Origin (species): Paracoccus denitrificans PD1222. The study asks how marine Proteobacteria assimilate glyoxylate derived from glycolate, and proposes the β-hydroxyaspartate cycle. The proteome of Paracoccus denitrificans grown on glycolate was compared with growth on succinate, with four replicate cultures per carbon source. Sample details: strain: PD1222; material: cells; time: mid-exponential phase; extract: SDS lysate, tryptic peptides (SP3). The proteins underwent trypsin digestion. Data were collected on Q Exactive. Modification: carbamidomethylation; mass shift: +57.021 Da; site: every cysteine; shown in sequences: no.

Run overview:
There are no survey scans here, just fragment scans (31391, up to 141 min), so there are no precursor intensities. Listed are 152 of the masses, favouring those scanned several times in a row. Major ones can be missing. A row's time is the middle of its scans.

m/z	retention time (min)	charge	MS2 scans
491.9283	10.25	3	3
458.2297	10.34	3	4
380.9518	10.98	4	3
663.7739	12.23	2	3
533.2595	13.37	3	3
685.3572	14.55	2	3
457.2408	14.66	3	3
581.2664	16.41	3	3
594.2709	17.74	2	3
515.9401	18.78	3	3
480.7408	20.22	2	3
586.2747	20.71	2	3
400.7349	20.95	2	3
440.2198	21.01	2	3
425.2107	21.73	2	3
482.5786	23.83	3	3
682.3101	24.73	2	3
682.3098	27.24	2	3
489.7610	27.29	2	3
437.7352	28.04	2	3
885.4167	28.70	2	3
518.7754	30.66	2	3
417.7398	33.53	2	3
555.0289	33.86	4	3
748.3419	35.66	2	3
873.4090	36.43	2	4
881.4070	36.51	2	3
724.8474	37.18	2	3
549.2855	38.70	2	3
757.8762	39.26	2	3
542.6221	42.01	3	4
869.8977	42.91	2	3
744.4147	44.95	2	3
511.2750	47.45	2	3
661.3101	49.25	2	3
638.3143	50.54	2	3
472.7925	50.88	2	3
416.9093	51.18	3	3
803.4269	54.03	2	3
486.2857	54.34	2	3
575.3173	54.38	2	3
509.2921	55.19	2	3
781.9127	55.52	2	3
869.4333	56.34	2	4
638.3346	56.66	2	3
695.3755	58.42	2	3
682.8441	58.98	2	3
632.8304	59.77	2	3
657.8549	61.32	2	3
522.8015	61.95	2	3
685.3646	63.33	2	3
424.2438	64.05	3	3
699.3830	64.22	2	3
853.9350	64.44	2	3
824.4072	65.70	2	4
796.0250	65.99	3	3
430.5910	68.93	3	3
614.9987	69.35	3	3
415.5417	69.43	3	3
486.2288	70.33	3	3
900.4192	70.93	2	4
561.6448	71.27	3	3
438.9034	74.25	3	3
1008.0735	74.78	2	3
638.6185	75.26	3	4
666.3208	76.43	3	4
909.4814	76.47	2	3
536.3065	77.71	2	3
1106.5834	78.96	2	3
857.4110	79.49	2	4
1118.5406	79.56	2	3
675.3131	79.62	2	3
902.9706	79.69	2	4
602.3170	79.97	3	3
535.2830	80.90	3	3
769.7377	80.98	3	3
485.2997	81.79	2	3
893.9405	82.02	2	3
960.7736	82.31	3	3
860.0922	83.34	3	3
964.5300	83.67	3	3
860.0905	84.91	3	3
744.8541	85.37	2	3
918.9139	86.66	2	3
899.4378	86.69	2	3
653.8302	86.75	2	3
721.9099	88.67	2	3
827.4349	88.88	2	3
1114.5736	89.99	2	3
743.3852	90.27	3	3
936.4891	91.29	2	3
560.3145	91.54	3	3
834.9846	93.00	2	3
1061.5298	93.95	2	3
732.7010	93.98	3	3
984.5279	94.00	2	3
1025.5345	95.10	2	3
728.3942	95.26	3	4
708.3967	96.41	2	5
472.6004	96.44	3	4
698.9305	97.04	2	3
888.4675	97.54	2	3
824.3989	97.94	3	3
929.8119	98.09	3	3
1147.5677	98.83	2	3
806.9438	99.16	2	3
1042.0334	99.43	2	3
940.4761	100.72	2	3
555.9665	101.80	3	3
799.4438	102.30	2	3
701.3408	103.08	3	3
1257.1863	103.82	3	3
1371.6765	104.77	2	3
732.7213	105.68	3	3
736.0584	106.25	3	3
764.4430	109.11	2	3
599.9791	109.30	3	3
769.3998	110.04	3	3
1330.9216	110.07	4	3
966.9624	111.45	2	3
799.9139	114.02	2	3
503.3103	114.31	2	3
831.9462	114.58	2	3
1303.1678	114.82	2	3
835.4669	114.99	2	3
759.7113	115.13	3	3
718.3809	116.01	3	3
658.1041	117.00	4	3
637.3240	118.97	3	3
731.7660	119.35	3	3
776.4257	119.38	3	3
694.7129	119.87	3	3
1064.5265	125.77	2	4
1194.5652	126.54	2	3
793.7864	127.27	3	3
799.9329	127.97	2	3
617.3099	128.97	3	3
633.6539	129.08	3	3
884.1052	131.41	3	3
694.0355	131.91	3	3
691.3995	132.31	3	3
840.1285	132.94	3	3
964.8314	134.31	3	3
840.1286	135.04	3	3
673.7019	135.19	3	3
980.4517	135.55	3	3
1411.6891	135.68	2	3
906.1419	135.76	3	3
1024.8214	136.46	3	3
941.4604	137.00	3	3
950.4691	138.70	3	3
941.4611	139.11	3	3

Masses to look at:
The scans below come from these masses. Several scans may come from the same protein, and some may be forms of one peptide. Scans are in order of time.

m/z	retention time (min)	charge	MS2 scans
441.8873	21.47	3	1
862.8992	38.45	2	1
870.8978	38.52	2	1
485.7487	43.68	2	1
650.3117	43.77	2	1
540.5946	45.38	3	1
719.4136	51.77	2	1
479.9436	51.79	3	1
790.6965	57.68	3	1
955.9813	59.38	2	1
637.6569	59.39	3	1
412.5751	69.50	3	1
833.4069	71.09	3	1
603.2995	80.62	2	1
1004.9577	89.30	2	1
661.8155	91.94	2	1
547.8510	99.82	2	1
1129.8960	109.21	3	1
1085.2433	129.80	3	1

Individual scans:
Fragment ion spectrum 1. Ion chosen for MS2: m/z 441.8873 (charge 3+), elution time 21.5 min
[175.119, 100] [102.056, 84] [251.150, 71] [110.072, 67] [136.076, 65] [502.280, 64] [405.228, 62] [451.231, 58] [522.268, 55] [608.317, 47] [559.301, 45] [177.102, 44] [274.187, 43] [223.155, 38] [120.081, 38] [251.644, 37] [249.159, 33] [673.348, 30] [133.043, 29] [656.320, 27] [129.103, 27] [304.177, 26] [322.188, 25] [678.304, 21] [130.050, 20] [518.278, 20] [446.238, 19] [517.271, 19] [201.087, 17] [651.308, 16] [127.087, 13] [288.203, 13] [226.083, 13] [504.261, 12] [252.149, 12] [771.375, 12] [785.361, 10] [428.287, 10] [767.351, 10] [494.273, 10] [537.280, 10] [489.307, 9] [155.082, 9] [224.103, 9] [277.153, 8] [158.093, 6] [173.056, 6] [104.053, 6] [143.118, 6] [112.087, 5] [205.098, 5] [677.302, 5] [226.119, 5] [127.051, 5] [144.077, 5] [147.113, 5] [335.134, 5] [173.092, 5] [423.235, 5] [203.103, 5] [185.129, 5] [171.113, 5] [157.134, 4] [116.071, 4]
Proposed sequence: HLAEAENGPMVR
P(correct): 99%
Ion assignments:
[175.119, 100] [y1] [102.056, 84] [imm E] [251.150, 71] [b2] [110.072, 67] [imm H] [136.076, 65] [n/a] [502.280, 64] [y4] [405.228, 62] [y3] [451.231, 58] [b4] [522.268, 55] [b5] [608.317, 47] [n/a] [559.301, 45] [y5] [177.102, 44] [n/a] [274.187, 43] [y2] [223.155, 38] [a2] [120.081, 38] [n/a] [251.644, 37] [y4++] [249.159, 33] [n/a] [673.348, 30] [y6] [133.043, 29] [n/a] [656.320, 27] [y6-NH3] [129.103, 27] [n/a] [304.177, 26] [b3-H2O] [322.188, 25] [b3] [678.304, 21] [n/a] [130.050, 20] [n/a] [518.278, 20] [n/a] [446.238, 19] [n/a] [517.271, 19] [n/a] [201.087, 17] [int. AE] [651.308, 16] [b6] [127.087, 13] [int. GP-CO] [288.203, 13] [n/a] [226.083, 13] [n/a] [504.261, 12] [b5-H2O] [252.149, 12] [n/a] [771.375, 12] [n/a] [785.361, 10] [y7-NH3] [428.287, 10] [n/a] [767.351, 10] [n/a] [494.273, 10] [a5] [537.280, 10] [n/a] [489.307, 9] [n/a] [155.082, 9] [int. GP] [224.103, 9] [n/a] [277.153, 8] [n/a] [158.093, 6] [y1-NH3] [173.056, 6] [n/a] [104.053, 6] [imm M] [143.118, 6] [n/a] [112.087, 5] [imm R-NH3] [205.098, 5] [n/a] [677.302, 5] [n/a] [226.119, 5] [b4++] [127.051, 5] [n/a] [144.077, 5] [n/a] [147.113, 5] [n/a] [335.134, 5] [n/a] [173.092, 5] [int. AE-CO] [423.235, 5] [a4] [203.103, 5] [n/a] [185.129, 5] [int. LA] [171.113, 5] [n/a] [157.134, 4] [int. LA-CO] [116.071, 4] [n/a]

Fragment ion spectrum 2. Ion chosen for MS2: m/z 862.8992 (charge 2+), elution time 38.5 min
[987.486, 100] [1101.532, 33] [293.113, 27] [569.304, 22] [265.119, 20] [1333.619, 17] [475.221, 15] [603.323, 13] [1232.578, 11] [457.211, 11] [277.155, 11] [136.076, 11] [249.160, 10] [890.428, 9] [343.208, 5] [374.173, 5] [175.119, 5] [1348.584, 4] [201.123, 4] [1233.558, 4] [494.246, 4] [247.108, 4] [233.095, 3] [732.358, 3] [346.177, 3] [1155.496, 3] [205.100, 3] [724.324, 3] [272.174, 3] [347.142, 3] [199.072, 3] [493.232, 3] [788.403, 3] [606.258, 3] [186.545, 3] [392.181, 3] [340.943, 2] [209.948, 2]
Proposed sequence: EYVTMNPGTEGGGGVTR
P(correct): 99%
Ion assignments:
[987.486, 100] [y11] [1101.532, 33] [y12] [293.113, 27] [b2] [569.304, 22] [n/a] [265.119, 20] [a2] [1333.619, 17] [y14] [475.221, 15] [b4-H2O] [603.323, 13] [y7] [1232.578, 11] [y13] [457.211, 11] [n/a] [277.155, 11] [n/a] [136.076, 11] [imm Y] [249.160, 10] [n/a] [890.428, 9] [y10] [343.208, 5] [n/a] [374.173, 5] [b3-H2O] [175.119, 5] [y1] [1348.584, 4] [n/a] [201.123, 4] [int. VT] [1233.558, 4] [n/a] [494.246, 4] [y11++] [247.108, 4] [n/a] [233.095, 3] [int. TM] [732.358, 3] [y8] [346.177, 3] [n/a] [1155.496, 3] [n/a] [205.100, 3] [int. TM-CO] [724.324, 3] [n/a] [272.174, 3] [n/a] [347.142, 3] [n/a] [199.072, 3] [n/a] [493.232, 3] [b4] [788.403, 3] [n/a] [606.258, 3] [b5-H2O] [186.545, 3] [n/a] [392.181, 3] [b3] [340.943, 2] [n/a] [209.948, 2] [n/a]

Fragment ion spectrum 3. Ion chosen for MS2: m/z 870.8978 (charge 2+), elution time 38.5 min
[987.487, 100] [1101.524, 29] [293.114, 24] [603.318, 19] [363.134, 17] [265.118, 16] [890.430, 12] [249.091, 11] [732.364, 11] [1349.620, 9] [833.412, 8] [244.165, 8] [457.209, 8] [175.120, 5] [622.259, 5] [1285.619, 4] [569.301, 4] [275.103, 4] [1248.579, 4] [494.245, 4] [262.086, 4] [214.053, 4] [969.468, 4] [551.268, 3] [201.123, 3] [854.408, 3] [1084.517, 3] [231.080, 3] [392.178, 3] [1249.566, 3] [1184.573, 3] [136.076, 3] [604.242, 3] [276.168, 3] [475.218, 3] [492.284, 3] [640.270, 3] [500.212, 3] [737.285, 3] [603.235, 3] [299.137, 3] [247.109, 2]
Compared with scan 2, the neutral mass is about 16.00 Da heavier. Recurring here: that scan's b3, y1, y7, y8, y10, y11, y11++ and y12. Shifted by that mass: that scan's y13 to 1248.579, y14 to 1349.620.
Proposed sequence: EYVTM[+15.9949]NPGTEGGGGVTR
P(correct): 99%
Ion assignments:
[987.487, 100] [y11] [1101.524, 29] [y12] [293.114, 24] [b2] [603.318, 19] [y7] [363.134, 17] [int. TM[+15.9949]N] [265.118, 16] [a2] [890.430, 12] [y10] [249.091, 11] [int. TM[+15.9949]] [732.364, 11] [y8] [1349.620, 9] [y14] [833.412, 8] [y9] [244.165, 8] [n/a] [457.209, 8] [n/a] [175.120, 5] [y1] [622.259, 5] [b5-H2O] [1285.619, 4] [y14-CH4SO] [569.301, 4] [n/a] [275.103, 4] [b2-H2O] [1248.579, 4] [y13] [494.245, 4] [y11++] [262.086, 4] [int. M[+15.9949]N] [214.053, 4] [n/a] [969.468, 4] [y11-H2O] [551.268, 3] [y12++] [201.123, 3] [int. VT] [854.408, 3] [n/a] [1084.517, 3] [y12-NH3] [231.080, 3] [int. TM[+15.9949]-H2O] [392.178, 3] [b3] [1249.566, 3] [n/a] [1184.573, 3] [y13-CH4SO] [136.076, 3] [imm Y] [604.242, 3] [n/a] [276.168, 3] [y2] [475.218, 3] [b4-H2O] [492.284, 3] [n/a] [640.270, 3] [b5] [500.212, 3] [n/a] [737.285, 3] [b6-NH3] [603.235, 3] [n/a] [299.137, 3] [n/a] [247.109, 2] [n/a]

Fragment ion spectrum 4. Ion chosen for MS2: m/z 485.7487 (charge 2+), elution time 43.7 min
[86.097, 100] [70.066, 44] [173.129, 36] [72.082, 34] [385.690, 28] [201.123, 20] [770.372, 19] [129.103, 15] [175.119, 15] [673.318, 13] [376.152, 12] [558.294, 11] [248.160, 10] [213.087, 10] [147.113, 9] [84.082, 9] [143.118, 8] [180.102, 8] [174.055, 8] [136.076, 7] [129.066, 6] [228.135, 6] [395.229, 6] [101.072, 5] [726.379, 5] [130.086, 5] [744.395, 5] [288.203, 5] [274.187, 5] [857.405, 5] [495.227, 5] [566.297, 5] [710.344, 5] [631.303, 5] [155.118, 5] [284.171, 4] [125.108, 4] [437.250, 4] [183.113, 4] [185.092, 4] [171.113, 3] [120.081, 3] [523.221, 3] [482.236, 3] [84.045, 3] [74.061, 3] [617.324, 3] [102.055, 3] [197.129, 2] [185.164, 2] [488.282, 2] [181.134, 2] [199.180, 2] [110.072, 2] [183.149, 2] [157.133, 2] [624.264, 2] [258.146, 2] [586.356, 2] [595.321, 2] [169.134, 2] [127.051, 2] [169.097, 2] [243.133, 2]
Proposed sequence: LSPDYFTK
P(correct): 99%
Ion assignments:
[86.097, 100] [imm L/I] [70.066, 44] [imm P] [173.129, 36] [a2] [72.082, 34] [n/a] [385.690, 28] [y6++] [201.123, 20] [b2] [770.372, 19] [y6] [129.103, 15] [y1-H2O] [175.119, 15] [n/a] [673.318, 13] [y5] [376.152, 12] [int. PDY] [558.294, 11] [y4] [248.160, 10] [y2] [213.087, 10] [int. PD] [147.113, 9] [y1] [84.082, 9] [imm K-NH3] [143.118, 8] [n/a] [180.102, 8] [n/a] [174.055, 8] [n/a] [136.076, 7] [imm Y] [129.066, 6] [n/a] [228.135, 6] [n/a] [395.229, 6] [y3] [101.072, 5] [n/a] [726.379, 5] [n/a] [130.086, 5] [y1-NH3] [744.395, 5] [n/a] [288.203, 5] [n/a] [274.187, 5] [n/a] [857.405, 5] [y7] [495.227, 5] [n/a] [566.297, 5] [n/a] [710.344, 5] [n/a] [631.303, 5] [n/a] [155.118, 5] [n/a] [284.171, 4] [n/a] [125.108, 4] [n/a] [437.250, 4] [n/a] [183.113, 4] [b2-H2O] [185.092, 4] [int. SP] [171.113, 3] [n/a] [120.081, 3] [imm F] [523.221, 3] [int. PDYF] [482.236, 3] [n/a] [84.045, 3] [n/a] [74.061, 3] [imm T] [617.324, 3] [n/a] [102.055, 3] [n/a] [197.129, 2] [n/a] [185.164, 2] [n/a] [488.282, 2] [n/a] [181.134, 2] [n/a] [199.180, 2] [n/a] [110.072, 2] [n/a] [183.149, 2] [n/a] [157.133, 2] [n/a] [624.264, 2] [int. PDYFT] [258.146, 2] [n/a] [586.356, 2] [n/a] [595.321, 2] [n/a] [169.134, 2] [n/a] [127.051, 2] [n/a] [169.097, 2] [n/a] [243.133, 2] [n/a]

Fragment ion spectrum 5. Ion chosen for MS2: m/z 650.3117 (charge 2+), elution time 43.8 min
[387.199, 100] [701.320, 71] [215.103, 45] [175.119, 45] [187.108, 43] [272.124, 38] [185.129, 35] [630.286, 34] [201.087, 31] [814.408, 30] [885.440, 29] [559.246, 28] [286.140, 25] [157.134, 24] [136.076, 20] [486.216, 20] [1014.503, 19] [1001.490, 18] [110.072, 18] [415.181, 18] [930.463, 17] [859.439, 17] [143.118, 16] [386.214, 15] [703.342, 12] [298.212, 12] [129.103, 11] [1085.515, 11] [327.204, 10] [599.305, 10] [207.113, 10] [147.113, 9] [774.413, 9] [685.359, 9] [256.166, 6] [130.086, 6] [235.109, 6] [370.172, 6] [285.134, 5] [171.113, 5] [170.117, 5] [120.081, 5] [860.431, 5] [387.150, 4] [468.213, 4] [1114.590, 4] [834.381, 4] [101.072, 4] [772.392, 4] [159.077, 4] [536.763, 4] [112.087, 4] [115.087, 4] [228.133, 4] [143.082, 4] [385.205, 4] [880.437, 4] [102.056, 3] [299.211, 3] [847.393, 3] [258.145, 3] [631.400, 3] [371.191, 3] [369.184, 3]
Proposed sequence: DVAEAIAAGDPDR
P(correct): 99%
Ion assignments:
[387.199, 100] [y3] [701.320, 71] [y7] [215.103, 45] [b2] [175.119, 45] [y1] [187.108, 43] [a2] [272.124, 38] [int. AEA] [185.129, 35] [int. AI] [630.286, 34] [y6] [201.087, 31] [int. AE] [814.408, 30] [y8] [885.440, 29] [y9] [559.246, 28] [y5] [286.140, 25] [b3] [157.134, 24] [int. AI-CO] [136.076, 20] [n/a] [486.216, 20] [b5] [1014.503, 19] [n/a] [1001.490, 18] [n/a] [110.072, 18] [n/a] [415.181, 18] [b4] [930.463, 17] [n/a] [859.439, 17] [n/a] [143.118, 16] [int. VA-CO] [386.214, 15] [n/a] [703.342, 12] [n/a] [298.212, 12] [n/a] [129.103, 11] [n/a] [1085.515, 11] [y11] [327.204, 10] [int. AIAA] [599.305, 10] [b6] [207.113, 10] [n/a] [147.113, 9] [n/a] [774.413, 9] [n/a] [685.359, 9] [n/a] [256.166, 6] [int. AIA] [130.086, 6] [n/a] [235.109, 6] [n/a] [370.172, 6] [y3-NH3] [285.134, 5] [n/a] [171.113, 5] [int. VA] [170.117, 5] [n/a] [120.081, 5] [n/a] [860.431, 5] [n/a] [387.150, 4] [n/a] [468.213, 4] [b5-H2O] [1114.590, 4] [n/a] [834.381, 4] [n/a] [101.072, 4] [n/a] [772.392, 4] [n/a] [159.077, 4] [n/a] [536.763, 4] [n/a] [112.087, 4] [imm R-NH3] [115.087, 4] [int. AA-CO] [228.133, 4] [n/a] [143.082, 4] [int. AA] [385.205, 4] [n/a] [880.437, 4] [n/a] [102.056, 3] [imm E] [299.211, 3] [n/a] [847.393, 3] [n/a] [258.145, 3] [a3] [631.400, 3] [n/a] [371.191, 3] [int. VAEA] [369.184, 3] [y3-H2O]

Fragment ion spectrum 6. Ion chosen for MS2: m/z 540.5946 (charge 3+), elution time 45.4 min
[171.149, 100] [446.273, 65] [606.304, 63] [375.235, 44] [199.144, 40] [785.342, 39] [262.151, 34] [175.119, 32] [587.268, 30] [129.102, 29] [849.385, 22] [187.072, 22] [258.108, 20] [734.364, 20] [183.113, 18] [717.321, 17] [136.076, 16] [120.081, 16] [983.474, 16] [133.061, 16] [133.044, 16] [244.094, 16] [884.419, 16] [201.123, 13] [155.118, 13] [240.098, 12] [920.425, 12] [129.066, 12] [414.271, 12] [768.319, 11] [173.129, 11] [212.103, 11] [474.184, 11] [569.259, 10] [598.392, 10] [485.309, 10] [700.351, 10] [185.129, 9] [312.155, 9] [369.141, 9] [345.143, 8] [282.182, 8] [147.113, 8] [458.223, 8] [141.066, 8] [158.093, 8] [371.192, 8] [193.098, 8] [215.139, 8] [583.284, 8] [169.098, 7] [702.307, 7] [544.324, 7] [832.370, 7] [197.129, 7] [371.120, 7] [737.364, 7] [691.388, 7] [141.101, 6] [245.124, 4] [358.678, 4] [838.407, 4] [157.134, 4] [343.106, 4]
Proposed sequence: LSEQEIADQCALSR
P(correct): 99%
Ion assignments:
[171.149, 100] [n/a] [446.273, 65] [y4] [606.304, 63] [y5] [375.235, 44] [y3] [199.144, 40] [n/a] [785.342, 39] [n/a] [262.151, 34] [y2] [175.119, 32] [y1] [587.268, 30] [b5] [129.102, 29] [n/a] [849.385, 22] [y7] [187.072, 22] [int. AD] [258.108, 20] [int. EQ] [734.364, 20] [y6] [183.113, 18] [b2-H2O] [717.321, 17] [n/a] [136.076, 16] [n/a] [120.081, 16] [n/a] [983.474, 16] [n/a] [133.061, 16] [n/a] [133.044, 16] [imm C(cam)] [244.094, 16] [int. DQ] [884.419, 16] [n/a] [201.123, 13] [b2] [155.118, 13] [n/a] [240.098, 12] [int. EQ-H2O] [920.425, 12] [y8] [129.066, 12] [n/a] [414.271, 12] [n/a] [768.319, 11] [n/a] [173.129, 11] [a2] [212.103, 11] [n/a] [474.184, 11] [int. SEQE] [569.259, 10] [b5-H2O] [598.392, 10] [n/a] [485.309, 10] [n/a] [700.351, 10] [b6] [185.129, 9] [int. IA] [312.155, 9] [b3-H2O] [369.141, 9] [n/a] [345.143, 8] [int. SEQ] [282.182, 8] [n/a] [147.113, 8] [n/a] [458.223, 8] [b4] [141.066, 8] [n/a] [158.093, 8] [y1-NH3] [371.192, 8] [int. QEI] [193.098, 8] [n/a] [215.139, 8] [n/a] [583.284, 8] [n/a] [169.098, 7] [n/a] [702.307, 7] [n/a] [544.324, 7] [n/a] [832.370, 7] [y7-NH3] [197.129, 7] [n/a] [371.120, 7] [n/a] [737.364, 7] [n/a] [691.388, 7] [n/a] [141.101, 6] [n/a] [245.124, 4] [y2-NH3] [358.678, 4] [y6-H2O++] [838.407, 4] [n/a] [157.134, 4] [int. IA-CO] [343.106, 4] [n/a]

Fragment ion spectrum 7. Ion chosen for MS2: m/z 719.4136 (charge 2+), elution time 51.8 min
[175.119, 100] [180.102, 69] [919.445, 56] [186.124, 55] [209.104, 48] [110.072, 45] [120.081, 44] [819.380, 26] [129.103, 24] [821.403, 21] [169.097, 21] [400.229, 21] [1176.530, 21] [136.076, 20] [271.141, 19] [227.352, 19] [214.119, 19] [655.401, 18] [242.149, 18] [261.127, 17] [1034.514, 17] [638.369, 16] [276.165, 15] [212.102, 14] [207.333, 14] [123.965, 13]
Proposed sequence: LAGEGLLEVRPQR
P(correct): 90%
Ion assignments:
[175.119, 100] [y1] [180.102, 69] [n/a] [919.445, 56] [n/a] [186.124, 55] [n/a] [209.104, 48] [n/a] [110.072, 45] [n/a] [120.081, 44] [n/a] [819.380, 26] [n/a] [129.103, 24] [n/a] [821.403, 21] [n/a] [169.097, 21] [n/a] [400.229, 21] [y3] [1176.530, 21] [n/a] [136.076, 20] [n/a] [271.141, 19] [n/a] [227.352, 19] [n/a] [214.119, 19] [n/a] [655.401, 18] [y5] [242.149, 18] [b3] [261.127, 17] [n/a] [1034.514, 17] [n/a] [638.369, 16] [y5-NH3] [276.165, 15] [n/a] [212.102, 14] [n/a] [207.333, 14] [n/a] [123.965, 13] [n/a]

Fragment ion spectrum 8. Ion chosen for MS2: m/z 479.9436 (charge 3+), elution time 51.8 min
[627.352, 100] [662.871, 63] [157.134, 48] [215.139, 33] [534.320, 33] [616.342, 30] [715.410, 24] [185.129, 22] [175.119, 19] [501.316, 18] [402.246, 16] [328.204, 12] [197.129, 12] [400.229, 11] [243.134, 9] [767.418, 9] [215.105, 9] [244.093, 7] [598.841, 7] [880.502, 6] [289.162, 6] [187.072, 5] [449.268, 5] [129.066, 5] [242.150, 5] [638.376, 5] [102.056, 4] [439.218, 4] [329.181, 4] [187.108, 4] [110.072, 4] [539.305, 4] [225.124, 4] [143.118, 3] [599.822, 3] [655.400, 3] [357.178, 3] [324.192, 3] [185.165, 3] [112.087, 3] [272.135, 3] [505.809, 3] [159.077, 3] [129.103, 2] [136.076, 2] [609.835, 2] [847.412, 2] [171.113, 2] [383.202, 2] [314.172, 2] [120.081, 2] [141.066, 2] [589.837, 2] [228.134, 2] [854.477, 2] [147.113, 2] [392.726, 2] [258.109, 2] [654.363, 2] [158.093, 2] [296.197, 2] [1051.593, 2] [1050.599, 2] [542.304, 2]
Same neutral mass as scan 7, in a different charge state and at about the same time. Recurring here: that scan's b3, y1, y3 and y5.
Proposed sequence: LAGEGLLEVRPQR
P(correct): 99%
Ion assignments:
[627.352, 100] [y11++] [662.871, 63] [y12++] [157.134, 48] [a2] [215.139, 33] [n/a] [534.320, 33] [y9++] [616.342, 30] [n/a] [715.410, 24] [n/a] [185.129, 22] [b2] [175.119, 19] [y1] [501.316, 18] [n/a] [402.246, 16] [n/a] [328.204, 12] [y5++] [197.129, 12] [n/a] [400.229, 11] [y3] [243.134, 9] [n/a] [767.418, 9] [y6-NH3] [215.105, 9] [n/a] [244.093, 7] [int. GEG] [598.841, 7] [y10++] [880.502, 6] [y7-NH3] [289.162, 6] [n/a] [187.072, 5] [int. GE] [449.268, 5] [y7++] [129.066, 5] [int. AG] [242.150, 5] [b3] [638.376, 5] [y5-NH3] [102.056, 4] [imm E] [439.218, 4] [n/a] [329.181, 4] [n/a] [187.108, 4] [n/a] [110.072, 4] [n/a] [539.305, 4] [y4-NH3] [225.124, 4] [n/a] [143.118, 3] [int. GL-CO] [599.822, 3] [n/a] [655.400, 3] [y5] [357.178, 3] [int. GEGL] [324.192, 3] [n/a] [185.165, 3] [n/a] [112.087, 3] [imm R-NH3] [272.135, 3] [n/a] [505.809, 3] [y8++] [159.077, 3] [int. GE-CO] [129.103, 2] [n/a] [136.076, 2] [n/a] [609.835, 2] [n/a] [847.412, 2] [n/a] [171.113, 2] [int. GL] [383.202, 2] [y3-NH3] [314.172, 2] [n/a] [120.081, 2] [n/a] [141.066, 2] [n/a] [589.837, 2] [y10-H2O++] [228.134, 2] [n/a] [854.477, 2] [n/a] [147.113, 2] [n/a] [392.726, 2] [y6++] [258.109, 2] [int. AGE] [654.363, 2] [y12-NH3++] [158.093, 2] [y1-NH3] [296.197, 2] [n/a] [1051.593, 2] [y9-NH3 iso1] [1050.599, 2] [y9-NH3] [542.304, 2] [n/a]
Probable second peptide in the scan: EIVDVLNR, 2+, precursor 479.27. Ions: 243.134: b2; 289.162: y2; 402.246: y3; 501.316: y4; 616.342: y5; 715.410: y6

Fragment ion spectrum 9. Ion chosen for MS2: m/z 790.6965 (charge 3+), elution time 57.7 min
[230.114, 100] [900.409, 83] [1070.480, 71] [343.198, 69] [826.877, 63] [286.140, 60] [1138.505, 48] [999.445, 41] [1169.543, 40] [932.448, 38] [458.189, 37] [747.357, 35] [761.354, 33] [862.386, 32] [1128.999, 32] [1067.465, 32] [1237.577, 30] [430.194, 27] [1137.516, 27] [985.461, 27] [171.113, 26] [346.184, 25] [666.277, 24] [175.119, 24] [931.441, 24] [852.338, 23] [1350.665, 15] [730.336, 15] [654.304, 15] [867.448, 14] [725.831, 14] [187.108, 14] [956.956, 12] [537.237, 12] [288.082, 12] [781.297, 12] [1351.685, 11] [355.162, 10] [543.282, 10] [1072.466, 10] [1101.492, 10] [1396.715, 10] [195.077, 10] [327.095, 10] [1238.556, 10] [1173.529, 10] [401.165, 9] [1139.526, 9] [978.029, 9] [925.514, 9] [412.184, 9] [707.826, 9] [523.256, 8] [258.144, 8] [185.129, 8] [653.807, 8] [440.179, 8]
Proposed sequence: IGDDGLFMAGSHVAHDCQIGNR
P(correct): 99%
Ion assignments:
[230.114, 100] [n/a] [900.409, 83] [y16++] [1070.480, 71] [y9] [343.198, 69] [n/a] [826.877, 63] [y15++] [286.140, 60] [b3] [1138.505, 48] [n/a] [999.445, 41] [y8] [1169.543, 40] [y10] [932.448, 38] [n/a] [458.189, 37] [b5] [747.357, 35] [y6] [761.354, 33] [y14++] [862.386, 32] [y7] [1128.999, 32] [y21++] [1067.465, 32] [n/a] [1237.577, 30] [n/a] [430.194, 27] [a5] [1137.516, 27] [n/a] [985.461, 27] [y18++] [171.113, 26] [b2] [346.184, 25] [y3] [666.277, 24] [n/a] [175.119, 24] [y1] [931.441, 24] [n/a] [852.338, 23] [n/a] [1350.665, 15] [n/a] [730.336, 15] [y6-NH3] [654.304, 15] [n/a] [867.448, 14] [n/a] [725.831, 14] [y13++] [187.108, 14] [n/a] [956.956, 12] [y17++] [537.237, 12] [n/a] [288.082, 12] [int. GDD] [781.297, 12] [n/a] [1351.685, 11] [n/a] [355.162, 10] [n/a] [543.282, 10] [n/a] [1072.466, 10] [n/a] [1101.492, 10] [n/a] [1396.715, 10] [n/a] [195.077, 10] [n/a] [327.095, 10] [n/a] [1238.556, 10] [n/a] [1173.529, 10] [n/a] [401.165, 9] [b4] [1139.526, 9] [n/a] [978.029, 9] [n/a] [925.514, 9] [n/a] [412.184, 9] [n/a] [707.826, 9] [n/a] [523.256, 8] [n/a] [258.144, 8] [a3] [185.129, 8] [n/a] [653.807, 8] [y11++] [440.179, 8] [b5-H2O]

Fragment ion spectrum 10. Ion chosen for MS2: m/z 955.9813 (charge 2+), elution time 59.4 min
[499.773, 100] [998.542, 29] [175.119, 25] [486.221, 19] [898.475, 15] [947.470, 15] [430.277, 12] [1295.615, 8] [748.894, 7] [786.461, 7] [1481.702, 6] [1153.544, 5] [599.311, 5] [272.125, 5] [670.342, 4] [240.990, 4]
Compared with scan 5, the neutral mass is about 611.34 Da heavier. Shared peaks include that scan's b5, b6 and y1. Shifted by that mass: scan 5's y3 to 998.542 (y9 here).
Proposed sequence: DVAEAIAAGDPDRAEAAIR
P(correct): 99%
Ion assignments:
[499.773, 100] [y9++] [998.542, 29] [y9] [175.119, 25] [y1] [486.221, 19] [b5] [898.475, 15] [y18++] [947.470, 15] [p-NH3++] [430.277, 12] [y4] [1295.615, 8] [n/a] [748.894, 7] [y15++] [786.461, 7] [y7] [1481.702, 6] [b15] [1153.544, 5] [n/a] [599.311, 5] [b6] [272.125, 5] [int. AEA] [670.342, 4] [b7] [240.990, 4] [n/a]

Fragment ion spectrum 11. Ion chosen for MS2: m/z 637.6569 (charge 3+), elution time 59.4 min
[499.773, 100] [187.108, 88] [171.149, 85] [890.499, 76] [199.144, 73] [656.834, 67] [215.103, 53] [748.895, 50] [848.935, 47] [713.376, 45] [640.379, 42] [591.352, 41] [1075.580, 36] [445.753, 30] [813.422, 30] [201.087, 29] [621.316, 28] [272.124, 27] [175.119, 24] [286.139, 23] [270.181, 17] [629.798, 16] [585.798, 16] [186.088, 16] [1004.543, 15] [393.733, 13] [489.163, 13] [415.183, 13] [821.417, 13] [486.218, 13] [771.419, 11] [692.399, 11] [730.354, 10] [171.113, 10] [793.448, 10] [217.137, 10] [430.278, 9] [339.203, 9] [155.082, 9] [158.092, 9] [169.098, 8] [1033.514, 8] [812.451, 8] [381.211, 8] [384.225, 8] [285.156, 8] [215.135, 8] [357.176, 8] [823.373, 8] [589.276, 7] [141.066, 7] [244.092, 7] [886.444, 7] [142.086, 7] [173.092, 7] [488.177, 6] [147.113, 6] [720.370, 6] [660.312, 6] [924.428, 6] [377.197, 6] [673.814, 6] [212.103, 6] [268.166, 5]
The same neutral mass as scan 10, in a different charge state and at about the same time. Shared peaks include scan 10's b5, y1, y4, y9++ and y15++.
Proposed sequence: DVAEAIAAGDPDRAEAAIR
P(correct): 99%
Ion assignments:
[499.773, 100] [y9++] [187.108, 88] [a2] [171.149, 85] [n/a] [890.499, 76] [n/a] [199.144, 73] [n/a] [656.834, 67] [y13++] [215.103, 53] [b2] [748.895, 50] [y15++] [848.935, 47] [y17++] [713.376, 45] [y14++] [640.379, 42] [n/a] [591.352, 41] [n/a] [1075.580, 36] [n/a] [445.753, 30] [n/a] [813.422, 30] [y16++] [201.087, 29] [int. AE] [621.316, 28] [y12++] [272.124, 27] [int. AEA] [175.119, 24] [y1] [286.139, 23] [b3] [270.181, 17] [n/a] [629.798, 16] [n/a] [585.798, 16] [y11++] [186.088, 16] [n/a] [1004.543, 15] [n/a] [393.733, 13] [y7++] [489.163, 13] [n/a] [415.183, 13] [b4] [821.417, 13] [n/a] [486.218, 13] [b5] [771.419, 11] [n/a] [692.399, 11] [n/a] [730.354, 10] [n/a] [171.113, 10] [int. VA] [793.448, 10] [n/a] [217.137, 10] [n/a] [430.278, 9] [y4] [339.203, 9] [n/a] [155.082, 9] [n/a] [158.092, 9] [y1-NH3] [169.098, 8] [n/a] [1033.514, 8] [n/a] [812.451, 8] [n/a] [381.211, 8] [n/a] [384.225, 8] [n/a] [285.156, 8] [n/a] [215.135, 8] [n/a] [357.176, 8] [n/a] [823.373, 8] [n/a] [589.276, 7] [n/a] [141.066, 7] [n/a] [244.092, 7] [int. AGD] [886.444, 7] [n/a] [142.086, 7] [n/a] [173.092, 7] [int. AE-CO] [488.177, 6] [n/a] [147.113, 6] [n/a] [720.370, 6] [n/a] [660.312, 6] [n/a] [924.428, 6] [n/a] [377.197, 6] [n/a] [673.814, 6] [n/a] [212.103, 6] [n/a] [268.166, 5] [n/a]
Probable second peptide in the scan: VVANPTTPLSFK, 2+, precursor 637.36. Ions: 147.113: y1; 199.144: b2; 270.181: b3; 381.211: y3; 384.225: b4; 591.352: y5; 692.399: y6; 793.448: y7; 890.499: y8; 1004.543: y9; 1075.580: y10

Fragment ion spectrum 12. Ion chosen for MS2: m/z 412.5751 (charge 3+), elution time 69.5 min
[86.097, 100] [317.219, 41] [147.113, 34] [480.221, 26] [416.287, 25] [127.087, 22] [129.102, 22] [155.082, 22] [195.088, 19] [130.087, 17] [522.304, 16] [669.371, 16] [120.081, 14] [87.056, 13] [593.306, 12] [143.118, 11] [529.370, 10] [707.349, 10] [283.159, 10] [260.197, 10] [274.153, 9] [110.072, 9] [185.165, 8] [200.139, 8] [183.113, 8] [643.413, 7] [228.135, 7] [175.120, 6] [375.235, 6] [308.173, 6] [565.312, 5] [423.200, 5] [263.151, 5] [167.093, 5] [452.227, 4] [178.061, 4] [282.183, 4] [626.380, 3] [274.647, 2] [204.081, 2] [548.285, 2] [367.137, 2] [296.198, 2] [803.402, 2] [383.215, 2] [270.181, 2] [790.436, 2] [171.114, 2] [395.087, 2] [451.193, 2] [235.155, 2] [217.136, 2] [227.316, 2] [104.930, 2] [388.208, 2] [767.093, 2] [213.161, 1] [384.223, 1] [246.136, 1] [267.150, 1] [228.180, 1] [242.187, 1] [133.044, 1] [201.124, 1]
Proposed sequence: GHLDGLNLVGLK
P(correct): 99%
Ion assignments:
[86.097, 100] [imm L/I] [317.219, 41] [y3] [147.113, 34] [y1] [480.221, 26] [b5] [416.287, 25] [y4] [127.087, 22] [n/a] [129.102, 22] [y1-H2O] [155.082, 22] [n/a] [195.088, 19] [b2] [130.087, 17] [y1-NH3] [522.304, 16] [n/a] [669.371, 16] [n/a] [120.081, 14] [n/a] [87.056, 13] [imm N] [593.306, 12] [b6] [143.118, 11] [int. GL-CO] [529.370, 10] [y5] [707.349, 10] [b7] [283.159, 10] [n/a] [260.197, 10] [y2] [274.153, 9] [n/a] [110.072, 9] [imm H] [185.165, 8] [int. LV-CO] [200.139, 8] [int. LN-CO] [183.113, 8] [n/a] [643.413, 7] [y6] [228.135, 7] [int. LN] [175.120, 6] [n/a] [375.235, 6] [n/a] [308.173, 6] [b3] [565.312, 5] [a6] [423.200, 5] [b4] [263.151, 5] [n/a] [167.093, 5] [a2] [452.227, 4] [a5] [178.061, 4] [n/a] [282.183, 4] [n/a] [626.380, 3] [n/a] [274.647, 2] [n/a] [204.081, 2] [n/a] [548.285, 2] [n/a] [367.137, 2] [n/a] [296.198, 2] [n/a] [803.402, 2] [b8-NH3] [383.215, 2] [n/a] [270.181, 2] [int. LVG] [790.436, 2] [n/a] [171.114, 2] [int. GL] [395.087, 2] [n/a] [451.193, 2] [n/a] [235.155, 2] [n/a] [217.136, 2] [n/a] [227.316, 2] [n/a] [104.930, 2] [n/a] [388.208, 2] [n/a] [767.093, 2] [n/a] [213.161, 1] [int. LV] [384.223, 1] [int. NLVG] [246.136, 1] [n/a] [267.150, 1] [n/a] [228.180, 1] [n/a] [242.187, 1] [y2-H2O] [133.044, 1] [n/a] [201.124, 1] [n/a]

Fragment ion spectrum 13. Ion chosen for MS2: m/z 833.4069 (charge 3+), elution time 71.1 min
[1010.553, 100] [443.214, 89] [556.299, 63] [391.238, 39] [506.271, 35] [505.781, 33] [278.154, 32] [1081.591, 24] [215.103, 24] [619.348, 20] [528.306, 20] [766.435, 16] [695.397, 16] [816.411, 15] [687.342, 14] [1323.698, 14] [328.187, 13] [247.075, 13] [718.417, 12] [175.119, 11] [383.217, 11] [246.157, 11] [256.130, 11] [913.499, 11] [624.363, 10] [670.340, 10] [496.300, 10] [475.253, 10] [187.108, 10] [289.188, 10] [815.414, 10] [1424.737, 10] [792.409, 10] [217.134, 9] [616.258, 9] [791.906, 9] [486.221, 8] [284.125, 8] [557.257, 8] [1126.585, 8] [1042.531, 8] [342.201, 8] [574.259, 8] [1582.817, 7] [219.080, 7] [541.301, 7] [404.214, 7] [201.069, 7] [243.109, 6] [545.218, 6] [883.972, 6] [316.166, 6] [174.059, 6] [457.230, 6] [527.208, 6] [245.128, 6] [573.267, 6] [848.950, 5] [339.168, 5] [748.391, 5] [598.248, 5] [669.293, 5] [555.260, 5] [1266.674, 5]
Proposed sequence: MDPASTEALSATGGQAPFAAQLHAR
P(correct): 99%
Ion assignments:
[1010.553, 100] [y9] [443.214, 89] [n/a] [556.299, 63] [n/a] [391.238, 39] [n/a] [506.271, 35] [n/a] [505.781, 33] [y9++] [278.154, 32] [n/a] [1081.591, 24] [y10] [215.103, 24] [n/a] [619.348, 20] [n/a] [528.306, 20] [n/a] [766.435, 16] [y7] [695.397, 16] [y6] [816.411, 15] [n/a] [687.342, 14] [n/a] [1323.698, 14] [y13] [328.187, 13] [n/a] [247.075, 13] [b2] [718.417, 12] [n/a] [175.119, 11] [y1] [383.217, 11] [y3] [246.157, 11] [y2] [256.130, 11] [int. PAS] [913.499, 11] [y8] [624.363, 10] [y5] [670.340, 10] [n/a] [496.300, 10] [y4] [475.253, 10] [n/a] [187.108, 10] [n/a] [289.188, 10] [n/a] [815.414, 10] [n/a] [1424.737, 10] [y14] [792.409, 10] [y16++ iso1] [217.134, 9] [n/a] [616.258, 9] [n/a] [791.906, 9] [y16++] [486.221, 8] [int. PASTE] [284.125, 8] [int. DPA] [557.257, 8] [int. PASTEA] [1126.585, 8] [y23++] [1042.531, 8] [y21++] [342.201, 8] [n/a] [574.259, 8] [n/a] [1582.817, 7] [y16] [219.080, 7] [a2] [541.301, 7] [y10++] [404.214, 7] [n/a] [201.069, 7] [n/a] [243.109, 6] [int. GGQ] [545.218, 6] [n/a] [883.972, 6] [y18++] [316.166, 6] [int. APF] [174.059, 6] [n/a] [457.230, 6] [n/a] [527.208, 6] [n/a] [245.128, 6] [n/a] [573.267, 6] [n/a] [848.950, 5] [n/a] [339.168, 5] [n/a] [748.391, 5] [y15++] [598.248, 5] [n/a] [669.293, 5] [n/a] [555.260, 5] [n/a] [1266.674, 5] [y12]

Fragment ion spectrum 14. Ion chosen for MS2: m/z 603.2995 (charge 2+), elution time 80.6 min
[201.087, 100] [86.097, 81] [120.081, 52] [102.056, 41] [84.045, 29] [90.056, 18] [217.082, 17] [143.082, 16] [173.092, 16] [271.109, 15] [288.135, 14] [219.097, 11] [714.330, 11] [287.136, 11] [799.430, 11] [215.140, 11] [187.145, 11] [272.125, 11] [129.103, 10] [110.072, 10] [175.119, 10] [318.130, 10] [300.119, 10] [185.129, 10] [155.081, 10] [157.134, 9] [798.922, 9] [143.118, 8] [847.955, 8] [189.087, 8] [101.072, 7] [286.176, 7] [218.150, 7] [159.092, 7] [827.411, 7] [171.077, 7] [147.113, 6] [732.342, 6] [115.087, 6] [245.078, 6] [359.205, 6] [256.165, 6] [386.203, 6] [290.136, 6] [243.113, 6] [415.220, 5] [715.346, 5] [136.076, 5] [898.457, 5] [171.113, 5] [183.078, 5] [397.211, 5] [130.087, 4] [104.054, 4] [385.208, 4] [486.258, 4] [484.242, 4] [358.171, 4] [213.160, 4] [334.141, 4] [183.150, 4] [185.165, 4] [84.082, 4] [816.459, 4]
Proposed sequence: TDTLAETLAAEA
P(correct): 99%
Ion assignments:
[201.087, 100] [y2-H2O] [86.097, 81] [imm L/I] [120.081, 52] [n/a] [102.056, 41] [imm E] [84.045, 29] [imm E-H2O] [90.056, 18] [y1] [217.082, 17] [b2] [143.082, 16] [n/a] [173.092, 16] [n/a] [271.109, 15] [n/a] [288.135, 14] [n/a] [219.097, 11] [y2] [714.330, 11] [b7-H2O] [287.136, 11] [n/a] [799.430, 11] [n/a] [215.140, 11] [n/a] [187.145, 11] [n/a] [272.125, 11] [y3-H2O] [129.103, 10] [n/a] [110.072, 10] [n/a] [175.119, 10] [n/a] [318.130, 10] [b3] [300.119, 10] [b3-H2O] [185.129, 10] [n/a] [155.081, 10] [n/a] [157.134, 9] [n/a] [798.922, 9] [n/a] [143.118, 8] [n/a] [847.955, 8] [n/a] [189.087, 8] [a2] [101.072, 7] [n/a] [286.176, 7] [int. TLA] [218.150, 7] [n/a] [159.092, 7] [n/a] [827.411, 7] [b8-H2O] [171.077, 7] [n/a] [147.113, 6] [n/a] [732.342, 6] [b7] [115.087, 6] [n/a] [245.078, 6] [n/a] [359.205, 6] [n/a] [256.165, 6] [int. LAA] [386.203, 6] [n/a] [290.136, 6] [y3] [243.113, 6] [n/a] [415.220, 5] [int. TLAE] [715.346, 5] [n/a] [136.076, 5] [n/a] [898.457, 5] [b9-H2O] [171.113, 5] [n/a] [183.078, 5] [n/a] [397.211, 5] [n/a] [130.087, 4] [n/a] [104.054, 4] [n/a] [385.208, 4] [int. LAAE] [486.258, 4] [n/a] [484.242, 4] [b5-H2O] [358.171, 4] [n/a] [213.160, 4] [n/a] [334.141, 4] [n/a] [183.150, 4] [n/a] [185.165, 4] [n/a] [84.082, 4] [n/a] [816.459, 4] [n/a]

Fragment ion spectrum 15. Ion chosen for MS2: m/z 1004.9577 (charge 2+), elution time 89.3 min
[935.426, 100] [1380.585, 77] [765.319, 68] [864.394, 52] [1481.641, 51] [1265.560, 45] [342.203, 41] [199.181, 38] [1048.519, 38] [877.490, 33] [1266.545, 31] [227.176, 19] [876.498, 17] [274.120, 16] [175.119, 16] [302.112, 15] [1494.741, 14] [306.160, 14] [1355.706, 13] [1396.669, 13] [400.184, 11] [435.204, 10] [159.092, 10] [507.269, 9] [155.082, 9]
Proposed sequence: LLDWTDGCIAVTNDEMR
P(correct): 99%
Ion assignments:
[935.426, 100] [y8] [1380.585, 77] [y12] [765.319, 68] [y6] [864.394, 52] [y7] [1481.641, 51] [y13] [1265.560, 45] [y11] [342.203, 41] [b3] [199.181, 38] [a2] [1048.519, 38] [y9] [877.490, 33] [n/a] [1266.545, 31] [n/a] [227.176, 19] [b2] [876.498, 17] [n/a] [274.120, 16] [int. CI] [175.119, 16] [y1] [302.112, 15] [int. DW] [1494.741, 14] [n/a] [306.160, 14] [y2] [1355.706, 13] [n/a] [1396.669, 13] [n/a] [400.184, 11] [n/a] [435.204, 10] [y3] [159.092, 10] [imm W] [507.269, 9] [n/a] [155.082, 9] [n/a]

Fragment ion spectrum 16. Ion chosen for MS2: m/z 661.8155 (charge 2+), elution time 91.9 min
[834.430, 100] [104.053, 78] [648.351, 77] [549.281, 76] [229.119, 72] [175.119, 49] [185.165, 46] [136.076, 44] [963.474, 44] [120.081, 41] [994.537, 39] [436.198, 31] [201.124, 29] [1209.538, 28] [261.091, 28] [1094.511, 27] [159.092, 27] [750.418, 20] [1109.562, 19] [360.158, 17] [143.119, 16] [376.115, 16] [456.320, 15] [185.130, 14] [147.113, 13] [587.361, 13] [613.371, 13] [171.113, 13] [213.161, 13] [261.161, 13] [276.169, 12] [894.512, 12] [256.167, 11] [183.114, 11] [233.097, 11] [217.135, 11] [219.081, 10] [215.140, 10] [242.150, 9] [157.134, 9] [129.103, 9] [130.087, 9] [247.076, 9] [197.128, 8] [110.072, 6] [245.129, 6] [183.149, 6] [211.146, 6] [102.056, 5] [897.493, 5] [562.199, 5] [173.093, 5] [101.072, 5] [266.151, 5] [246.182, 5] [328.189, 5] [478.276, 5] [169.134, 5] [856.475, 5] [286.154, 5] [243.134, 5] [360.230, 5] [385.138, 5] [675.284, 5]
Proposed sequence: IDMEWVLCTR
P(correct): 99%
Ion assignments:
[834.430, 100] [y6] [104.053, 78] [imm M] [648.351, 77] [y5] [549.281, 76] [y4] [229.119, 72] [b2] [175.119, 49] [y1] [185.165, 46] [int. VL-CO] [136.076, 44] [n/a] [963.474, 44] [y7] [120.081, 41] [n/a] [994.537, 39] [n/a] [436.198, 31] [y3] [201.124, 29] [a2] [1209.538, 28] [y9] [261.091, 28] [int. ME] [1094.511, 27] [y8] [159.092, 27] [imm W] [750.418, 20] [n/a] [1109.562, 19] [n/a] [360.158, 17] [b3] [143.119, 16] [n/a] [376.115, 16] [int. DME] [456.320, 15] [n/a] [185.130, 14] [n/a] [147.113, 13] [n/a] [587.361, 13] [n/a] [613.371, 13] [n/a] [171.113, 13] [n/a] [213.161, 13] [int. VL] [261.161, 13] [n/a] [276.169, 12] [y2] [894.512, 12] [n/a] [256.167, 11] [n/a] [183.114, 11] [n/a] [233.097, 11] [int. ME-CO] [217.135, 11] [n/a] [219.081, 10] [int. DM-CO] [215.140, 10] [n/a] [242.150, 9] [n/a] [157.134, 9] [n/a] [129.103, 9] [n/a] [130.087, 9] [n/a] [247.076, 9] [int. DM] [197.128, 8] [n/a] [110.072, 6] [n/a] [245.129, 6] [n/a] [183.149, 6] [n/a] [211.146, 6] [n/a] [102.056, 5] [imm E] [897.493, 5] [n/a] [562.199, 5] [int. DMEW] [173.093, 5] [n/a] [101.072, 5] [n/a] [266.151, 5] [n/a] [246.182, 5] [n/a] [328.189, 5] [n/a] [478.276, 5] [n/a] [169.134, 5] [n/a] [856.475, 5] [n/a] [286.154, 5] [int. WV] [243.134, 5] [n/a] [360.230, 5] [n/a] [385.138, 5] [n/a] [675.284, 5] [b5]

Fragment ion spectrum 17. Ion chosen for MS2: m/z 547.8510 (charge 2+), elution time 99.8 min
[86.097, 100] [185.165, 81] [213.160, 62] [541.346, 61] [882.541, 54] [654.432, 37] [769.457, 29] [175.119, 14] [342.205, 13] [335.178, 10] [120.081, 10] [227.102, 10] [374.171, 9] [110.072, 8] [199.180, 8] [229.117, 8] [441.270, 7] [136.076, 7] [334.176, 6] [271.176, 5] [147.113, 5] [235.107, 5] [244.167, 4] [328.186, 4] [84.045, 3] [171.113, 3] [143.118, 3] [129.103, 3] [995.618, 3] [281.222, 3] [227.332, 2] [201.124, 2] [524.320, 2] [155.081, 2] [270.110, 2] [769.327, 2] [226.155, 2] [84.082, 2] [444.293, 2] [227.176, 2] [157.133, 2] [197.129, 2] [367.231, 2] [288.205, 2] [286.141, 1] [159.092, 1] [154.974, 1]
Proposed sequence: VLLDLPGVLR
P(correct): 99%
Ion assignments:
[86.097, 100] [imm L/I] [185.165, 81] [a2] [213.160, 62] [b2] [541.346, 61] [y5] [882.541, 54] [y8] [654.432, 37] [y6] [769.457, 29] [y7] [175.119, 14] [y1] [342.205, 13] [int. LLD] [335.178, 10] [n/a] [120.081, 10] [n/a] [227.102, 10] [n/a] [374.171, 9] [n/a] [110.072, 8] [n/a] [199.180, 8] [int. LL-CO] [229.117, 8] [int. LD] [441.270, 7] [b4] [136.076, 7] [n/a] [334.176, 6] [n/a] [271.176, 5] [y5++] [147.113, 5] [n/a] [235.107, 5] [n/a] [244.167, 4] [n/a] [328.186, 4] [n/a] [84.045, 3] [n/a] [171.113, 3] [n/a] [143.118, 3] [n/a] [129.103, 3] [n/a] [995.618, 3] [y9] [281.222, 3] [n/a] [227.332, 2] [n/a] [201.124, 2] [int. LD-CO] [524.320, 2] [y5-NH3] [155.081, 2] [int. PG] [270.110, 2] [n/a] [769.327, 2] [n/a] [226.155, 2] [n/a] [84.082, 2] [n/a] [444.293, 2] [y4] [227.176, 2] [int. LL] [157.133, 2] [n/a] [197.129, 2] [n/a] [367.231, 2] [int. LPGV] [288.205, 2] [y2] [286.141, 1] [n/a] [159.092, 1] [n/a] [154.974, 1] [n/a]

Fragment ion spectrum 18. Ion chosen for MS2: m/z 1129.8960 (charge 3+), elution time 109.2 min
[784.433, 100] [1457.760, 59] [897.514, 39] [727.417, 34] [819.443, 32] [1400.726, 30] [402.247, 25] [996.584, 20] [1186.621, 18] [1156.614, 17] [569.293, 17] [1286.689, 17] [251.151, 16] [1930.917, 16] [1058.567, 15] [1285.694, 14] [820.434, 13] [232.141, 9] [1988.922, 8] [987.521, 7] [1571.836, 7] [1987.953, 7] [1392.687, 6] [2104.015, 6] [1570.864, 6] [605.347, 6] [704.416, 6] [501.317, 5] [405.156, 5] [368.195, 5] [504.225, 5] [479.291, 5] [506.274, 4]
Proposed sequence: IHPSAVVDPAAQVGEGCEIGPFCVIGPEVGLGR
P(correct): 99%
Ion assignments:
[784.433, 100] [y8] [1457.760, 59] [y14] [897.514, 39] [y9] [727.417, 34] [y7] [819.443, 32] [b8] [1400.726, 30] [y13] [402.247, 25] [y4] [996.584, 20] [y10] [1186.621, 18] [b12] [1156.614, 17] [y11] [569.293, 17] [int. PSAVVD] [1286.689, 17] [b13 iso1] [251.151, 16] [b2] [1930.917, 16] [b19] [1058.567, 15] [b11] [1285.694, 14] [b13] [820.434, 13] [n/a] [232.141, 9] [y2] [1988.922, 8] [n/a] [987.521, 7] [b10] [1571.836, 7] [n/a] [1987.953, 7] [b20] [1392.687, 6] [n/a] [2104.015, 6] [n/a] [1570.864, 6] [y15] [605.347, 6] [b6] [704.416, 6] [b7] [501.317, 5] [y5] [405.156, 5] [n/a] [368.195, 5] [int. PAAQ] [504.225, 5] [int. PFCV] [479.291, 5] [n/a] [506.274, 4] [b5]

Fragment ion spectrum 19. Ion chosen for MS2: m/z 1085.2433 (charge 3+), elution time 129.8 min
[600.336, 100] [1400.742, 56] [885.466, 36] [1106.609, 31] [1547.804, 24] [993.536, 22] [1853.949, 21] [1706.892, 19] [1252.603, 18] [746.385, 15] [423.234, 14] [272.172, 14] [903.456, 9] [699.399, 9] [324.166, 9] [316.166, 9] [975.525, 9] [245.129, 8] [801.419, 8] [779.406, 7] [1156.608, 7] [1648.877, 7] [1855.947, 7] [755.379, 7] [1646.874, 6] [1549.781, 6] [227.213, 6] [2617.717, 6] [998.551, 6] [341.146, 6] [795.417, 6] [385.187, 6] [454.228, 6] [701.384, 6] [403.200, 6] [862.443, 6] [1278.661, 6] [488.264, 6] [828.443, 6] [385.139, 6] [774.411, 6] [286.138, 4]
Proposed sequence: SHVVVAGETLIGDETVVFPFASLGEVPQDLK
P(correct): 99%
Ion assignments:
[600.336, 100] [y5] [1400.742, 56] [y13] [885.466, 36] [y8] [1106.609, 31] [b11] [1547.804, 24] [y14] [993.536, 22] [b10] [1853.949, 21] [b18] [1706.892, 19] [b17] [1252.603, 18] [n/a] [746.385, 15] [n/a] [423.234, 14] [b4] [272.172, 14] [n/a] [903.456, 9] [n/a] [699.399, 9] [y6] [324.166, 9] [b3] [316.166, 9] [int. PFA] [975.525, 9] [b10-H2O] [245.129, 8] [int. FP] [801.419, 8] [n/a] [779.406, 7] [b8] [1156.608, 7] [y11] [1648.877, 7] [n/a] [1855.947, 7] [n/a] [755.379, 7] [n/a] [1646.874, 6] [y15] [1549.781, 6] [n/a] [227.213, 6] [n/a] [2617.717, 6] [n/a] [998.551, 6] [y9] [341.146, 6] [int. PQD] [795.417, 6] [b16-H2O++] [385.187, 6] [n/a] [454.228, 6] [int. EVPQ] [701.384, 6] [n/a] [403.200, 6] [n/a] [862.443, 6] [b9-H2O] [1278.661, 6] [b13] [488.264, 6] [b10-H2O++] [828.443, 6] [y7] [385.139, 6] [n/a] [774.411, 6] [y14++] [286.138, 4] [int. IGD]

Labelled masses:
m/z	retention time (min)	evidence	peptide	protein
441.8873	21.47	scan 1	HLAEAENGPMVR	lpxA
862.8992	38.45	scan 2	EYVTMNPGTEGGGGVTR	lpxA
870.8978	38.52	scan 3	EYVTM[+15.9949]NPGTEGGGGVTR	lpxA
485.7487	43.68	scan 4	LSPDYFTK	Transcriptional regulator, GntR family (A1B5P2)
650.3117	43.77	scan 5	DVAEAIAAGDPDR	Transcriptional regulator, GntR family (A1B5P2)
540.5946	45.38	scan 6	LSEQEIADQCALSR	Transcriptional regulator, GntR family (A1B5P2)
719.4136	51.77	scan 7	LAGEGLLEVRPQR	Transcriptional regulator, GntR family (A1B5P2)
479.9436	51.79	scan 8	LAGEGLLEVRPQR	Transcriptional regulator, GntR family (A1B5P2)
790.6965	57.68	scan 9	IGDDGLFMAGSHVAHDCQIGNR	lpxA
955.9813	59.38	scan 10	DVAEAIAAGDPDRAEAAIR	Transcriptional regulator, GntR family (A1B5P2)
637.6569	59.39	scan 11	DVAEAIAAGDPDRAEAAIR	Transcriptional regulator, GntR family (A1B5P2)
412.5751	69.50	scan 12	GHLDGLNLVGLK	lpxA
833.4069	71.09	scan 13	MDPASTEALSATGGQAPFAAQLHAR	Transcriptional regulator, GntR family (A1B5P2)
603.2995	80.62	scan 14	TDTLAETLAAEA	Transcriptional regulator, GntR family (A1B5P2)
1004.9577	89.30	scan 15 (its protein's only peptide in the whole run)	LLDWTDGCIAVTNDEMR	L,D-TPase catalytic domain-containing protein (A1AY17) (rests on one peptide)
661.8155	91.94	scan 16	IDMEWVLCTR	Transcriptional regulator, GntR family (A1B5P2)
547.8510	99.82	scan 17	VLLDLPGVLR	Transcriptional regulator, GntR family (A1B5P2)
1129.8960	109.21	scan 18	IHPSAVVDPAAQVGEGCEIGPFCVIGPEVGLGR	lpxA
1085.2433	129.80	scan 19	SHVVVAGETLIGDETVVFPFASLGEVPQDLK	lpxA

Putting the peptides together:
- Scans 1, 2, 3, 9, 12, 18 and 19: 6 peptides of Acyl-[acyl-carrier-protein]--UDP-N-acetylglucosamine O-acyltransferase (lpxA, A1B8X9). These scans cover residues 6-38, 44-74, 92-130, 190-201 and 231-242 of its 261 residues.
- Scans 4, 5, 6, 7, 8, 10, 11, 13, 14, 16 and 17: 9 peptides of Transcriptional regulator, GntR family (Pden_2752, A1B5P2). These scans cover residues 1-25, 41-54, 64-76, 83-92, 187-205 and 211-240 of its 240 residues.